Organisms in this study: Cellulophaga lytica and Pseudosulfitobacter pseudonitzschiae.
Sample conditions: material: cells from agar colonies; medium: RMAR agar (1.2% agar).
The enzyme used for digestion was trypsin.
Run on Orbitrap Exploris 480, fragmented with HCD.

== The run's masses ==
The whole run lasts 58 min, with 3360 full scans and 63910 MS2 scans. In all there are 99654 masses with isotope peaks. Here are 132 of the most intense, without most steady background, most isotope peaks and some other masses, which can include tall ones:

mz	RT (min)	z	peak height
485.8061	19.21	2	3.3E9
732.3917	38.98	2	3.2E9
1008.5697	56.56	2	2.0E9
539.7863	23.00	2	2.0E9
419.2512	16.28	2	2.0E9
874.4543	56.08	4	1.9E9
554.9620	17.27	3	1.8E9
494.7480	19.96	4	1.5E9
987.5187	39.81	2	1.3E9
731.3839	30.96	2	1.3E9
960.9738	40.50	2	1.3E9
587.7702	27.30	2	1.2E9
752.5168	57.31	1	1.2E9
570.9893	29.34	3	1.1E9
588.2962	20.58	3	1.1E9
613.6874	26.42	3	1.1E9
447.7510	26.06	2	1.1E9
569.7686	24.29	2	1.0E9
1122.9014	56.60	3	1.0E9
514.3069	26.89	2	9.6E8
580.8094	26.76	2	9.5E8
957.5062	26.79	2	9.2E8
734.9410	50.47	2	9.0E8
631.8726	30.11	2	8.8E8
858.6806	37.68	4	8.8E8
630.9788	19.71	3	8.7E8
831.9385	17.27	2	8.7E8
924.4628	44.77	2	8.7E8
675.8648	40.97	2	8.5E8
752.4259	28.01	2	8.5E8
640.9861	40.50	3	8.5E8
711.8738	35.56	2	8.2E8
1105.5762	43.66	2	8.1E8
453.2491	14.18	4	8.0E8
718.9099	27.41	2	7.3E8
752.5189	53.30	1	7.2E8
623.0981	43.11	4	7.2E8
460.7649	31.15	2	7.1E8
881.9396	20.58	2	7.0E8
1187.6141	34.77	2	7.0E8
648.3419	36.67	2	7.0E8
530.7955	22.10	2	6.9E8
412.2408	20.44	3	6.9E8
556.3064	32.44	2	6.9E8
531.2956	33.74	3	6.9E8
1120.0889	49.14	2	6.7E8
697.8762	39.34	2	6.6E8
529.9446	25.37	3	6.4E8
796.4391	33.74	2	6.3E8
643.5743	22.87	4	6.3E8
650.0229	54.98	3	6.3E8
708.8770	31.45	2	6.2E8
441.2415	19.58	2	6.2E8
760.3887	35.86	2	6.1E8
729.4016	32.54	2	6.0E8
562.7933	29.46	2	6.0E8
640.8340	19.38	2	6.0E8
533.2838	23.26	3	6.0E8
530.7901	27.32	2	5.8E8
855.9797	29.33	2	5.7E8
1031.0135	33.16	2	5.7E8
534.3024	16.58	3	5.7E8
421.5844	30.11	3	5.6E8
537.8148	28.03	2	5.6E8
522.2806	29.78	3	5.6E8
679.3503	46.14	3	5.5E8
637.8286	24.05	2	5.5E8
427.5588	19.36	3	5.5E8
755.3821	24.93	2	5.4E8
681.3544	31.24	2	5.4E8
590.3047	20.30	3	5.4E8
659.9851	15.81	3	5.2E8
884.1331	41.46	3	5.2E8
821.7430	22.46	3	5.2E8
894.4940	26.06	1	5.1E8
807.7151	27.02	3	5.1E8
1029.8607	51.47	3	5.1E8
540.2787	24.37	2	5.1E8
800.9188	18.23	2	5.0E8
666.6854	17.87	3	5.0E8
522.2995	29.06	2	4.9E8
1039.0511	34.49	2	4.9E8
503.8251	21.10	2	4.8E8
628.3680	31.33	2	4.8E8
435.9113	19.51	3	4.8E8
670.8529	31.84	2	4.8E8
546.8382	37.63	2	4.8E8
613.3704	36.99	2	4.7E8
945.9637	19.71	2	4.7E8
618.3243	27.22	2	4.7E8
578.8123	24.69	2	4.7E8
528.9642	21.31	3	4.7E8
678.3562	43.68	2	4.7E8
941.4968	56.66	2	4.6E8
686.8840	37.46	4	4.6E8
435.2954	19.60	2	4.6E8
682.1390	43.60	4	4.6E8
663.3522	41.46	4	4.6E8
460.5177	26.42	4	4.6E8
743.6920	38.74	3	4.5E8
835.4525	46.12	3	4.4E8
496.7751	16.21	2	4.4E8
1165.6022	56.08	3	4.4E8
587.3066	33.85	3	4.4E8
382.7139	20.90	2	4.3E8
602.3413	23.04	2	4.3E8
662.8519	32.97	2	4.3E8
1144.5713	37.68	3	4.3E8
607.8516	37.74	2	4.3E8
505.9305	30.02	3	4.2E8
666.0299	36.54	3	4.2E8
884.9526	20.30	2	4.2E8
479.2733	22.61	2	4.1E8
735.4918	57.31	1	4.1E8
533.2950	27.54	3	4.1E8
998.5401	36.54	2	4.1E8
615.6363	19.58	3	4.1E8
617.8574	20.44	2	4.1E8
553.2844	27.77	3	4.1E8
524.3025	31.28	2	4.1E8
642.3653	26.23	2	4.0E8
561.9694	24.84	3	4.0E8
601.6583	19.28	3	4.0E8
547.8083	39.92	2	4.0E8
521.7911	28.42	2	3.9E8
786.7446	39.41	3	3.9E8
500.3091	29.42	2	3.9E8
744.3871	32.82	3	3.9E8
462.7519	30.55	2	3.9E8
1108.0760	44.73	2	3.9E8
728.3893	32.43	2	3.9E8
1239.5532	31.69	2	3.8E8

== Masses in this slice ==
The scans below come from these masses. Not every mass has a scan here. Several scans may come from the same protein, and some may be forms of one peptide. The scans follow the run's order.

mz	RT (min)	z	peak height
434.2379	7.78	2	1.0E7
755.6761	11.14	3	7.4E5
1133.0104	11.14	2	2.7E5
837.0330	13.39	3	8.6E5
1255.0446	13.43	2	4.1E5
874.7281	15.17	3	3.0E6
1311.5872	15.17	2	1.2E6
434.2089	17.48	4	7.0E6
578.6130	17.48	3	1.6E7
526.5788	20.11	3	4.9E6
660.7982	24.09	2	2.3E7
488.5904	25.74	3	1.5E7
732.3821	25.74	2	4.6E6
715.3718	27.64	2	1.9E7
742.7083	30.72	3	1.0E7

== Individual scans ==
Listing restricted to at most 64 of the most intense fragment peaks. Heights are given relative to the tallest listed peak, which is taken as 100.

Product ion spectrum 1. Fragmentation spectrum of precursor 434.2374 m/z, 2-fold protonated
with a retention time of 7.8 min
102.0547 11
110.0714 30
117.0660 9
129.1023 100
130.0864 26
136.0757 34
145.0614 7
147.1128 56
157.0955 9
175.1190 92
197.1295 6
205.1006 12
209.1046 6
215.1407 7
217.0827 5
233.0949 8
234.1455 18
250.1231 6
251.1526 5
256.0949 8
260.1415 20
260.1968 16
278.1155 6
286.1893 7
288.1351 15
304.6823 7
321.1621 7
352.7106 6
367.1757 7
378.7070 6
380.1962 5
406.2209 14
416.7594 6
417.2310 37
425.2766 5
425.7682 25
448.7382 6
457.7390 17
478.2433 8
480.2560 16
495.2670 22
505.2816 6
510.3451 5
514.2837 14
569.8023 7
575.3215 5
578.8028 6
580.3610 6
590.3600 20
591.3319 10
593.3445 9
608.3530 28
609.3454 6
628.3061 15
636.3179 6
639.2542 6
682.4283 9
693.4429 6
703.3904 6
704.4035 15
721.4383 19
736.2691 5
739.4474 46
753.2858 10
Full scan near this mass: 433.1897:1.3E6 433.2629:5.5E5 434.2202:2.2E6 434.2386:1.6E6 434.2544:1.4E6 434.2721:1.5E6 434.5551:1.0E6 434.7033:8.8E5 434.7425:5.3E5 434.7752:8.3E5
Explained peaks: y1-H2O at 129.1023 | y1-NH3 at 130.0864 | immonium Y at 136.0757 | y1 at 147.1128 | a2 at 250.1231 | b2 at 278.1155 | y2-NH3 at 286.1893 | y6^2 at 352.7106 | y5 at 590.3600 | y6 at 704.4035
Assignment: YNSSIRK
Conf.: 35%

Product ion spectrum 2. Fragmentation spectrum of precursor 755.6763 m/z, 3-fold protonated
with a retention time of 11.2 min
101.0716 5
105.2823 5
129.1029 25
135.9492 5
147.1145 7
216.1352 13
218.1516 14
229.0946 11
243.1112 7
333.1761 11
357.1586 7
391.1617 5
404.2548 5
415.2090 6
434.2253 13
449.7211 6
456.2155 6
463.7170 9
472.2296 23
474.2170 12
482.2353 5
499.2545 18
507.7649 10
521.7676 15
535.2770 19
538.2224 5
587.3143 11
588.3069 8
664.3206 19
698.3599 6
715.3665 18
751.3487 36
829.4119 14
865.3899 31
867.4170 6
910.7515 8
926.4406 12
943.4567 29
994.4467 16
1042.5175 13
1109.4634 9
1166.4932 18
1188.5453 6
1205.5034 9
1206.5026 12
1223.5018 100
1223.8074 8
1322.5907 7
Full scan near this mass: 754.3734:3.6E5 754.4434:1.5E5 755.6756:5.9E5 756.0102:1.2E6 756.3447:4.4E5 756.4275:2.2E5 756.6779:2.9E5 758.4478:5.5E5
Explained peaks: immonium Q at 101.0716 | y1-H2O at 129.1029 | y1 at 147.1145 | b2 at 216.1352 | y2 at 218.1516 | int(NN) at 229.0946 | int(QN) at 243.1112 | y3 at 333.1761 | b7^2 at 415.2090 | y4 at 434.2253 | b4-H2O at 456.2155 | b8-NH3^2 at 463.7170 | b8^2 at 472.2296 | b4 at 474.2170 | b9^2 at 521.7676 | y5 at 535.2770 | b5 at 587.3143 | y6 at 664.3206 | b6 at 715.3665 | y7 at 751.3487 | b7 at 829.4119 | y8 at 865.3899 | b8-NH3 at 926.4406 | b8 at 943.4567 | y9 at 994.4467 | b9 at 1042.5175 | y10 at 1109.4634 | y11 at 1166.4932 | y12-H2O at 1205.5034 | y12-NH3 at 1206.5026 | y12 at 1223.5018 | y13 at 1322.5907
Assignment: SKEELQNNVGGDENSETTDAK
Conf.: 99%
From: Chromosome segregation protein (Celly_2408, F0RHF9)

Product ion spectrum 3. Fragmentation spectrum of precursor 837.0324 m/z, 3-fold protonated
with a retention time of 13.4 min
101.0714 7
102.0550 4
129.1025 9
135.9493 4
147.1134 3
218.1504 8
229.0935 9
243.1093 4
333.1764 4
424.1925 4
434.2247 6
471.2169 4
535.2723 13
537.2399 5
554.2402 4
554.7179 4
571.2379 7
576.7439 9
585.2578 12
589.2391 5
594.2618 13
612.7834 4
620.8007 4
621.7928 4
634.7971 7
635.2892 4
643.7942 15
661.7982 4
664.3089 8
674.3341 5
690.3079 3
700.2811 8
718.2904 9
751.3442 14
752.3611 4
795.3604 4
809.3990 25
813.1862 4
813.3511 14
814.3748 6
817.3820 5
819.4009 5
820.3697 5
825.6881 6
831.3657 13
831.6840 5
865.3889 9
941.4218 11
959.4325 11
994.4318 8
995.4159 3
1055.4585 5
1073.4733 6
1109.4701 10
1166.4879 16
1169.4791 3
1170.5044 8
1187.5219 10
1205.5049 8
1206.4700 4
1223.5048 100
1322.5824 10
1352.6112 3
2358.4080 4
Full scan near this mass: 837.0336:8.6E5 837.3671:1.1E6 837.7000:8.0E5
Against scan 2, this peptide measures about 244.07 Da heavier. Recurring here: scan 2's y6, y7, y8, y9, y10, y11, y12 and y13. Moved by the same mass, divided by the ion's charge: scan 2's b4 to 718.2904 (b6 here), b5 to 831.3657 (b7 here), b6 to 959.4325 (b8 here), b7 to 1073.4733 (b9 here), b7^2 to 537.2399 (b9^2 here).
Explained peaks: immonium Q at 101.0714 | a1 at 102.0550 | y1-H2O at 129.1025 | y1 at 147.1134 | y2 at 218.1504 | int(NN) at 229.0935 | int(QN) at 243.1093 | y3 at 333.1764 | y8-H2O^2 at 424.1925 | y4 at 434.2247 | b8-H2O^2 at 471.2169 | y5 at 535.2723 | b9^2 at 537.2399 | b5-H2O at 571.2379 | b10-H2O^2 at 585.2578 | b5 at 589.2391 | b10^2 at 594.2618 | b11-H2O^2 at 634.7971 | b11-NH3^2 at 635.2892 | b11^2 at 643.7942 | y13^2 at 661.7982 | y6 at 664.3089 | b6-H2O at 700.2811 | b6 at 718.2904 | y7 at 751.3442 | b7-H2O at 813.3511 | b7 at 831.3657 | y8 at 865.3889 | b8-H2O at 941.4218 | b8 at 959.4325 | y9 at 994.4318 | b9-H2O at 1055.4585 | b9 at 1073.4733 | y10 at 1109.4701 | y11 at 1166.4879 | b10-NH3 at 1170.5044 | b10 at 1187.5219 | y12-H2O at 1205.5049 | y12-NH3 at 1206.4700 | y12 at 1223.5048 | y13 at 1322.5824
Assignment: EDSKEELQNNVGGDENSETTDAK
Conf.: 99%
From: Chromosome segregation protein (Celly_2408, F0RHF9)

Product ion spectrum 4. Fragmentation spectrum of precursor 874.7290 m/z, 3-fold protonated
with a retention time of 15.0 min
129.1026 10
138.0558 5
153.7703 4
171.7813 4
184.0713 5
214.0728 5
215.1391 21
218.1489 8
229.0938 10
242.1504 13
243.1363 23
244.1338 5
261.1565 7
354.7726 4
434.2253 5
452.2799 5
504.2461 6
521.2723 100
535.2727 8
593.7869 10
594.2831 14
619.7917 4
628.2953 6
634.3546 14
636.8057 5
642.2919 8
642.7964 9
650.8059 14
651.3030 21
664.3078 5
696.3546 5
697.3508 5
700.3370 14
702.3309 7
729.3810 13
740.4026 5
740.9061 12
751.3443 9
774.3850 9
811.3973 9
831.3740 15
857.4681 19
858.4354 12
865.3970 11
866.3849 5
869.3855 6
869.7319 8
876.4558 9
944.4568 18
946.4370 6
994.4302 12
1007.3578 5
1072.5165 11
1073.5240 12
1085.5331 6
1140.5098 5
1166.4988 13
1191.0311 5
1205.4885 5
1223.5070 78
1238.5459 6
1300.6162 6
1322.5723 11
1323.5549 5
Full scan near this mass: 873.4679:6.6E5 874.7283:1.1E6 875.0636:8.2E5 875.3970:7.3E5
Relative to scan 3, this peptide measures about 113.09 Da heavier. Shared peaks include that scan's y5, y6, y7, y8, y9, y11, y12 and y13. Shifted by that mass, divided by the ion's charge: scan 3's b5 to 702.3309 (b6 here), b6 to 831.3740 (b7 here), b7 to 944.4568 (b8 here), b8 to 1072.5165 (b9 here), b9^2 to 593.7869 (b10^2 here).
Explained peaks: y1-H2O at 129.1026 | a2 at 215.1391 | y2 at 218.1489 | int(NN) at 229.0938 | int(LQ) at 242.1504 | b2 at 243.1363 | y4 at 434.2253 | y5 at 535.2727 | b10^2 at 593.7869 | b10^2 iso1 at 594.2831 | b11-NH3^2 at 642.2919 | b11-NH3^2 iso1 at 642.7964 | b11^2 at 650.8059 | b11^2 iso1 at 651.3030 | y6 at 664.3078 | b12^2 at 700.3370 | b6 at 702.3309 | y7 at 751.3443 | b7 at 831.3740 | y8 at 865.3970 | b8 at 944.4568 | y9 at 994.4302 | b9 at 1072.5165 | b9 iso1 at 1073.5240 | y11 at 1166.4988 | y12-H2O at 1205.4885 | y12 at 1223.5070 | b23^2 at 1238.5459 | b11 at 1300.6162 | y13 at 1322.5723
Assignment: LEDSKEELQNNVGGDENSETTDAK
Conf.: 99%
From: Chromosome segregation protein (Celly_2408, F0RHF9)

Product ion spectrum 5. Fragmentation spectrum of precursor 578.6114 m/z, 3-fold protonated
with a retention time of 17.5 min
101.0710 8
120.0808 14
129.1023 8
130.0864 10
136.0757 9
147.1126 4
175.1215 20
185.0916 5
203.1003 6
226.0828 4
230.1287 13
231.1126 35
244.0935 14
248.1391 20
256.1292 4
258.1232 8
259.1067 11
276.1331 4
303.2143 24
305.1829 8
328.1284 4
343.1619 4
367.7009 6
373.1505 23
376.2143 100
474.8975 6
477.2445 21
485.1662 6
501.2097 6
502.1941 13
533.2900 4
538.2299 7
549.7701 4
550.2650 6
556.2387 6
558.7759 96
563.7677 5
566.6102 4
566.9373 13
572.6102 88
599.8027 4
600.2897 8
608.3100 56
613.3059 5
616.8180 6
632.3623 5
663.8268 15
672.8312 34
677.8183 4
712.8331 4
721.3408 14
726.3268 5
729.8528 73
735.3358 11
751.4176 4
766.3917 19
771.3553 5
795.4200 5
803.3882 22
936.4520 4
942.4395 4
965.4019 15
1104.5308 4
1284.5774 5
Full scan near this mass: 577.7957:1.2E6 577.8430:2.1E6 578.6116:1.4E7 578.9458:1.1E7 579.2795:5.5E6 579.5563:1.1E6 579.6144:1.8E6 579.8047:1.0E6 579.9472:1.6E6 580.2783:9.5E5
Explained peaks: a1 at 101.0710 | immonium F at 120.0808 | immonium Y at 136.0757 | y1 at 175.1215 | int(NE-H2O) at 226.0828 | int(NE) at 244.0935 | a2 at 248.1391 | b2-H2O at 258.1232 | b2-NH3 at 259.1067 | b2 at 276.1331 | y2 at 303.2143 | int(NEV) at 343.1619 | y5-NH3^2 at 367.7009 | b3-NH3 at 373.1505 | y5^2 at 376.2143 | y7^2 at 477.2445 | b4-H2O at 501.2097 | b4-NH3 at 502.1941 | y8-H2O^2 at 549.7701 | y8-NH3^2 at 550.2650 | y8^2 at 558.7759 | prec-H2O^3 at 572.6102 | y9-NH3^2 at 599.8027 | y9^2 at 608.3100 | y10-H2O^2 at 663.8268 | y10^2 at 672.8312 | y11-NH3^2 at 721.3408 | y11^2 at 729.8528 | y5 at 751.4176 | b12-H2O^2 at 771.3553 | y12^2 at 803.3882 | y7-NH3 at 936.4520 | b8-H2O at 965.4019
Assignment: QFNEVYSDYREKR
Conf.: 90%
From: Chromosome segregation protein (Celly_2408, F0RHF9)

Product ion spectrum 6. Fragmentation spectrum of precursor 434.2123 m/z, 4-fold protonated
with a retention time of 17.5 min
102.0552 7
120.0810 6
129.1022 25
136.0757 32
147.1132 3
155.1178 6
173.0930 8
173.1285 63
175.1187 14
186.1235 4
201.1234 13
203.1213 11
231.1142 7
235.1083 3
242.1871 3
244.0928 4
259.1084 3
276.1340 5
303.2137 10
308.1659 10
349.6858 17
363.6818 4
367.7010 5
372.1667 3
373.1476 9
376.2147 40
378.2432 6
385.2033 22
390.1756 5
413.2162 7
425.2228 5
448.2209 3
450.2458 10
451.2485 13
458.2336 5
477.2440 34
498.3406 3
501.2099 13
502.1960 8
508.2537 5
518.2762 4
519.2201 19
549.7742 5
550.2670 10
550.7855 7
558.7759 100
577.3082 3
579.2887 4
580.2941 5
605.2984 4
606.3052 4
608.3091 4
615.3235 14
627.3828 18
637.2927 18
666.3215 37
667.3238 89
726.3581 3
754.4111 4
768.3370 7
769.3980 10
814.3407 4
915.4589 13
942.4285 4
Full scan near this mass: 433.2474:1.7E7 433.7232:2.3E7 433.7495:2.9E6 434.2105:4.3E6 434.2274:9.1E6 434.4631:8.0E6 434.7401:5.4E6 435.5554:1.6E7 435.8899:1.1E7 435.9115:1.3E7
The same neutral mass as scan 5, in a different charge state and at about the same time. The peaks in common include scan 5's b2, y1, y2, y5^2, y7^2, y8^2 and y9^2.
Explained peaks: immonium E at 102.0552 | immonium F at 120.0810 | immonium Y at 136.0757 | y1 at 175.1187 | b2-NH3 at 259.1084 | b2 at 276.1340 | y2 at 303.2137 | y5-NH3^2 at 367.7010 | b3-H2O at 372.1667 | b3-NH3 at 373.1476 | y5^2 at 376.2147 | b3 at 390.1756 | y7^2 at 477.2440 | b4-H2O at 501.2099 | b4-NH3 at 502.1960 | b4 at 519.2201 | y8-H2O^2 at 549.7742 | y8-NH3^2 at 550.2670 | y8^2 at 558.7759 | int(YREK) at 577.3082 | y9^2 at 608.3091
Assignment: QFNEVYSDYREKR
Conf.: 99%
From: Chromosome segregation protein (Celly_2408, F0RHF9)

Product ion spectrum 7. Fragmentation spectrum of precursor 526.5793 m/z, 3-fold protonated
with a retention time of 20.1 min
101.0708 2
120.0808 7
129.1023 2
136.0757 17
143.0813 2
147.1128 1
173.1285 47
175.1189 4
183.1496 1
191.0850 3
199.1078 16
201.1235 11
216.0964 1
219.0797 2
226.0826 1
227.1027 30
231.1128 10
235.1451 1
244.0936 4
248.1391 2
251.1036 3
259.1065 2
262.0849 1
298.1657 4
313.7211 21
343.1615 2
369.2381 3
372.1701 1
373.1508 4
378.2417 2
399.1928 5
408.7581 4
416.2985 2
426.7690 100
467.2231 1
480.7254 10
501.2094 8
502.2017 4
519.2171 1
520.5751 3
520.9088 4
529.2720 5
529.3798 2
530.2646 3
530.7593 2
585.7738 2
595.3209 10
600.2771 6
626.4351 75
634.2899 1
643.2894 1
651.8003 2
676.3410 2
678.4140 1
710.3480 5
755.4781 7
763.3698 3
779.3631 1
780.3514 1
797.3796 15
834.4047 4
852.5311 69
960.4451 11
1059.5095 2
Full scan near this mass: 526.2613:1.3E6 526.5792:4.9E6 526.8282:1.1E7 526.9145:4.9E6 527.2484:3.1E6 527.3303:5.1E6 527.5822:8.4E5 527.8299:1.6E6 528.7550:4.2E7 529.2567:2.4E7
Compared with scan 5, this peptide measures about 156.10 Da lighter. Shifted by that mass, divided by the ion's charge: scan 5's y2 to 147.1128 (y1 here), y5 to 595.3209 (y4 here), y5^2 to 298.1657 (y4^2 here), y7^2 to 399.1928 (y6^2 here), y8^2 to 480.7254 (y7^2 here).
Explained peaks: a1 at 101.0708 | immonium F at 120.0808 | y1-H2O at 129.1023 | immonium Y at 136.0757 | y1 at 147.1128 | a2 at 248.1391 | b2-NH3 at 259.1065 | y4^2 at 298.1657 | int(NEV) at 343.1615 | b3-H2O at 372.1701 | b3-NH3 at 373.1508 | y6^2 at 399.1928 | y7^2 at 480.7254 | b4-H2O at 501.2094 | b4-NH3 at 502.2017 | b4 at 519.2171 | prec-H2O^3 at 520.5751 | prec-NH3^3 at 520.9088 | y8^2 at 530.2646 | y9-H2O^2 at 585.7738 | y4 at 595.3209 | b5-H2O at 600.2771 | b10^2 at 651.8003 | y5 at 710.3480 | y6-H2O at 779.3631 | y6-NH3 at 780.3514 | y6 at 797.3796 | y7 at 960.4451 | y8 at 1059.5095
Assignment: QFNEVYSDYREK
Conf.: 99%
From: Chromosome segregation protein (Celly_2408, F0RHF9)
Probably co-isolated: SIPEPILKR/2 at m/z 526.83, with y1 at 175.1189 | b2 at 201.1235 | y3 at 416.2985 | y4 at 529.3798 | y5 at 626.4351 | y6 at 755.4781 | y7 at 852.5311

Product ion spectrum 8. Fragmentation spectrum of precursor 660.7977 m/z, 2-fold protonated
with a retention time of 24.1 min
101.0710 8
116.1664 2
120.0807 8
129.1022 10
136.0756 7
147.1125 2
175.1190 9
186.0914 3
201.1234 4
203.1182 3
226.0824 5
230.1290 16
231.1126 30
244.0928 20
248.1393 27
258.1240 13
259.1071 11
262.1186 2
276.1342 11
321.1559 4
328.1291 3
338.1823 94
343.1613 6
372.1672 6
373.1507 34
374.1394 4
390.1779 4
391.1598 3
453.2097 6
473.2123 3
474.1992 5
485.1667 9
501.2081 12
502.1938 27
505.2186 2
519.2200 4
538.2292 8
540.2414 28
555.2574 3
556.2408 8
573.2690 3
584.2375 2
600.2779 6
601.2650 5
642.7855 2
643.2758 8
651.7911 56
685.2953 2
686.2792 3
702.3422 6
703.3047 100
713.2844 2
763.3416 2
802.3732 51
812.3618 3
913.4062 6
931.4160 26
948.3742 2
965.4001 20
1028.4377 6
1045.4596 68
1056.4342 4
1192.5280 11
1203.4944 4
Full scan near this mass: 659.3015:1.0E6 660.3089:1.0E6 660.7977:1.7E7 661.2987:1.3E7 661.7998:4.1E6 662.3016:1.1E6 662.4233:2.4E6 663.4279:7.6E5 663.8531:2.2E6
Against scan 7, this peptide measures about 257.14 Da lighter. Recurring here: that scan's b4. Shifted by that mass: scan 7's y4 to 338.1823 (y2 here), y5 to 453.2097 (y3 here), y6 to 540.2414 (y4 here), y7 to 703.3047 (y5 here), y8 to 802.3732 (y6 here).
Explained peaks: a1 at 101.0710 | immonium F at 120.0807 | immonium Y at 136.0756 | y1 at 175.1190 | int(NE-H2O) at 226.0824 | int(NE) at 244.0928 | a2 at 248.1393 | b2-H2O at 258.1240 | b2-NH3 at 259.1071 | int(FN) at 262.1186 | b2 at 276.1342 | y2-NH3 at 321.1559 | y2 at 338.1823 | int(NEV) at 343.1613 | b3-H2O at 372.1672 | b3-NH3 at 373.1507 | b3 at 390.1779 | int(FNE) at 391.1598 | y3 at 453.2097 | b4-H2O at 501.2081 | b4-NH3 at 502.1938 | b4 at 519.2200 | y4 at 540.2414 | b5-H2O at 600.2779 | b5-NH3 at 601.2650 | prec-H2O^2 at 651.7911 | y5-H2O at 685.2953 | y5-NH3 at 686.2792 | y5 at 703.3047 | b6-H2O at 763.3416 | y6 at 802.3732 | y7-H2O at 913.4062 | y7 at 931.4160 | b8-H2O at 965.4001 | y8-NH3 at 1028.4377 | y8 at 1045.4596 | y9 at 1192.5280
Assignment: QFNEVYSDYR
Conf.: 99%
From: Chromosome segregation protein (Celly_2408, F0RHF9)

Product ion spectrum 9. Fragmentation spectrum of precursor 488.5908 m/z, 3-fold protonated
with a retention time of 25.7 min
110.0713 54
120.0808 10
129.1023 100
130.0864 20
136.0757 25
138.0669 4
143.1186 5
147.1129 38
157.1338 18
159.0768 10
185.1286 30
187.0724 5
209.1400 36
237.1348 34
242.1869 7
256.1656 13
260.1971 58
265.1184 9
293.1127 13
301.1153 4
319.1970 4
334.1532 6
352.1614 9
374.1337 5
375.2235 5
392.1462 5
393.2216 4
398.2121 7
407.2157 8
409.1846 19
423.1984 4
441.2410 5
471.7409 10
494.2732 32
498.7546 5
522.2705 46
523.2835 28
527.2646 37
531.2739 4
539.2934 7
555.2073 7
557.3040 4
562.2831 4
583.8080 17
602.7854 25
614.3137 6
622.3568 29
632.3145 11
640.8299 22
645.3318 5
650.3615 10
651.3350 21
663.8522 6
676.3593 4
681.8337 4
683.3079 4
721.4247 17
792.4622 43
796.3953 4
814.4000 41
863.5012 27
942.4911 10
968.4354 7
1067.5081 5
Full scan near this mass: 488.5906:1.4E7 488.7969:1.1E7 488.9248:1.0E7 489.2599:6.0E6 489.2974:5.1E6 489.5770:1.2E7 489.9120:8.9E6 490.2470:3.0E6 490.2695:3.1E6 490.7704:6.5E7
Explained peaks: immonium H at 110.0713 | immonium F at 120.0808 | y1-H2O at 129.1023 | y1-NH3 at 130.0864 | immonium Y at 136.0757 | y1 at 147.1129 | a2 at 209.1400 | b2 at 237.1348 | y2-H2O at 242.1869 | y2 at 260.1971 | int(YE-CO) at 265.1184 | int(YE) at 293.1127 | b3-H2O at 334.1532 | b3 at 352.1614 | int(EFD-H2O) at 374.1337 | y3 at 375.2235 | int(EFD) at 392.1462 | b7-H2O^2 at 398.2121 | b7^2 at 407.2157 | b4 at 409.1846 | b8^2 at 471.7409 | a5 at 494.2732 | b5 at 522.2705 | int(YEFD) at 555.2073 | b10^2 at 602.7854 | y10^2 at 614.3137 | b6 at 650.3615 | y5 at 651.3350 | y11^2 at 663.8522 | b7-NH3 at 796.3953 | y6 at 814.4000 | y7 at 942.4911
Assignment: HVDGIKYEFDLK
Conf.: 99%
From: Chromosome segregation protein (Celly_2408, F0RHF9)
Probably co-isolated: IAAVVGFTAK/2 at m/z 488.80, with b2 at 185.1286 | b3 at 256.1656 | y3 at 319.1970 | y5 at 523.2835 | y6 at 622.3568 | y7 at 721.4247 | y8 at 792.4622 | y9 at 863.5012

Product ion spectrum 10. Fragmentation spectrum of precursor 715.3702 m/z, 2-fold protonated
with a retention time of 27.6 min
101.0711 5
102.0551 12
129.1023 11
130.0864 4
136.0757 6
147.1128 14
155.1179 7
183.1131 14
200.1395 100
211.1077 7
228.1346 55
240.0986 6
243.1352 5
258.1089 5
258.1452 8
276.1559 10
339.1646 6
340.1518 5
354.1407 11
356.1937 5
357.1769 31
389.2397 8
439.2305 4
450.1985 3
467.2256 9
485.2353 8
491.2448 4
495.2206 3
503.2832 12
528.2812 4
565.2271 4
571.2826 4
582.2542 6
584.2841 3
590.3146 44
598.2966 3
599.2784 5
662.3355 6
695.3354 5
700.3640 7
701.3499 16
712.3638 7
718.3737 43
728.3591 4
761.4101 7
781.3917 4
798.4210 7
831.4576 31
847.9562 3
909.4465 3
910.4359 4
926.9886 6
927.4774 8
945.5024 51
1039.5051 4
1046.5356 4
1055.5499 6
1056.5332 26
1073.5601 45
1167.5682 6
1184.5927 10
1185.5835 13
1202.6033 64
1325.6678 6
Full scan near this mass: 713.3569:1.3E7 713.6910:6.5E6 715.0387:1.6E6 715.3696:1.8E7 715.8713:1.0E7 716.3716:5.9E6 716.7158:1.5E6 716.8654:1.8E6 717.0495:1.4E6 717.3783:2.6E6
Explained peaks: immonium Q at 101.0711 | immonium E at 102.0551 | y1-H2O at 129.1023 | y1-NH3 at 130.0864 | y1 at 147.1128 | a2 at 200.1395 | b2-NH3 at 211.1077 | b2 at 228.1346 | int(EQ-H2O) at 240.0986 | int(LE) at 243.1352 | int(EQ) at 258.1089 | y2-H2O at 258.1452 | y2 at 276.1559 | b3-H2O at 339.1646 | b3-NH3 at 340.1518 | int(QNL) at 356.1937 | b3 at 357.1769 | y3 at 389.2397 | b4-H2O at 467.2256 | b4 at 485.2353 | y4 at 503.2832 | y9-H2O^2 at 528.2812 | a5 at 571.2826 | b5-NH3 at 582.2542 | y5 at 590.3146 | b5 at 599.2784 | b6-NH3 at 695.3354 | y6-H2O at 700.3640 | y6-NH3 at 701.3499 | b6 at 712.3638 | y6 at 718.3737 | y7 at 831.4576 | b8-H2O at 909.4465 | b8-NH3 at 910.4359 | y8 at 945.5024 | y9-H2O at 1055.5499 | y9-NH3 at 1056.5332 | y9 at 1073.5601 | y10-H2O at 1184.5927 | y10-NH3 at 1185.5835 | y10 at 1202.6033
Assignment: NLEQNLQSNLEK
Conf.: 99%
From: Chromosome segregation protein (Celly_2408, F0RHF9)

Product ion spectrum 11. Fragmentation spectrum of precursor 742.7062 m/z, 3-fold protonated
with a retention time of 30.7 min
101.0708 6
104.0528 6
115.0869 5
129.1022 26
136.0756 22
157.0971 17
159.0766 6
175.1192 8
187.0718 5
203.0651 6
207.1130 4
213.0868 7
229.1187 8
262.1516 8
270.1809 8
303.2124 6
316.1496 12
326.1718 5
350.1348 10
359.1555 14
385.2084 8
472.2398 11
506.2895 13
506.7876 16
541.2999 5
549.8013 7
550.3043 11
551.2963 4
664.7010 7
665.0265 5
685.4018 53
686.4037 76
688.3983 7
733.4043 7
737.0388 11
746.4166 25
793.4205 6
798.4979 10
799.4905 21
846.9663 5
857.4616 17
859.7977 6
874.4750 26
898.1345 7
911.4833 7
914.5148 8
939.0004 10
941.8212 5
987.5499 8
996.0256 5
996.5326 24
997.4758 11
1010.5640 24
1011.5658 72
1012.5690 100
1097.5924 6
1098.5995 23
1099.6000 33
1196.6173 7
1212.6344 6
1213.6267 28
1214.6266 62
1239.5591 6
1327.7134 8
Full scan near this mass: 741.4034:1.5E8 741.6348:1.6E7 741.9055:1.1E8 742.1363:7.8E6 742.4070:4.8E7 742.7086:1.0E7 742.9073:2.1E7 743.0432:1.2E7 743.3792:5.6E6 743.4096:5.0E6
Explained peaks: immonium Q at 101.0708 | immonium Y at 136.0756 | a2 at 159.0766 | y1 at 175.1192 | b2 at 187.0718 | y2 at 303.2124 | b3 at 350.1348 | y9^2 at 551.2963 | prec-NH3^3 at 737.0388 | y6 at 746.4166 | y13^2 at 793.4205 | y14^2 at 857.4616 | y7 at 874.4750 | y15^2 at 939.0004 | y8 at 987.5499 | b8 at 997.4758 | y10-NH3 at 1212.6344 | b10 at 1239.5591
Assignment: DAYYKNLEQNLQSNLEKR
Conf.: 90%
From: Chromosome segregation protein (Celly_2408, F0RHF9)

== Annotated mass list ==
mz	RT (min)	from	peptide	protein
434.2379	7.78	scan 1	YNSSIRK (only a guess)	-
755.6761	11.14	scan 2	SKEELQNNVGGDENSETTDAK	Chromosome segregation protein (F0RHF9)
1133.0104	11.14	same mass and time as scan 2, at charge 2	SKEELQNNVGGDENSETTDAK	Chromosome segregation protein (F0RHF9)
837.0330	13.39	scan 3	EDSKEELQNNVGGDENSETTDAK	Chromosome segregation protein (F0RHF9)
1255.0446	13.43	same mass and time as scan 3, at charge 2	EDSKEELQNNVGGDENSETTDAK	Chromosome segregation protein (F0RHF9)
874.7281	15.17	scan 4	LEDSKEELQNNVGGDENSETTDAK	Chromosome segregation protein (F0RHF9)
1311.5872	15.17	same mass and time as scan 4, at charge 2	LEDSKEELQNNVGGDENSETTDAK	Chromosome segregation protein (F0RHF9)
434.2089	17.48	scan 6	QFNEVYSDYREKR	Chromosome segregation protein (F0RHF9)
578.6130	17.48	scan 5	QFNEVYSDYREKR	Chromosome segregation protein (F0RHF9)
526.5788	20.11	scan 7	QFNEVYSDYREK	Chromosome segregation protein (F0RHF9)
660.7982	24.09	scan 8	QFNEVYSDYR	Chromosome segregation protein (F0RHF9)
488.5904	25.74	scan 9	HVDGIKYEFDLK	Chromosome segregation protein (F0RHF9)
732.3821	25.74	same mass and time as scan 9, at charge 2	HVDGIKYEFDLK	Chromosome segregation protein (F0RHF9)
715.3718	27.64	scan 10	NLEQNLQSNLEK	Chromosome segregation protein (F0RHF9)
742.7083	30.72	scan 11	DAYYKNLEQNLQSNLEKR	Chromosome segregation protein (F0RHF9)

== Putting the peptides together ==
- Scans 2, 3, 4, 5, 6, 7, 8, 9, 10 and 11: 9 peptides of Chromosome segregation protein (Celly_2408, F0RHF9). These scans cover residues 22-45, 128-139 and 170-200 of its 682 residues.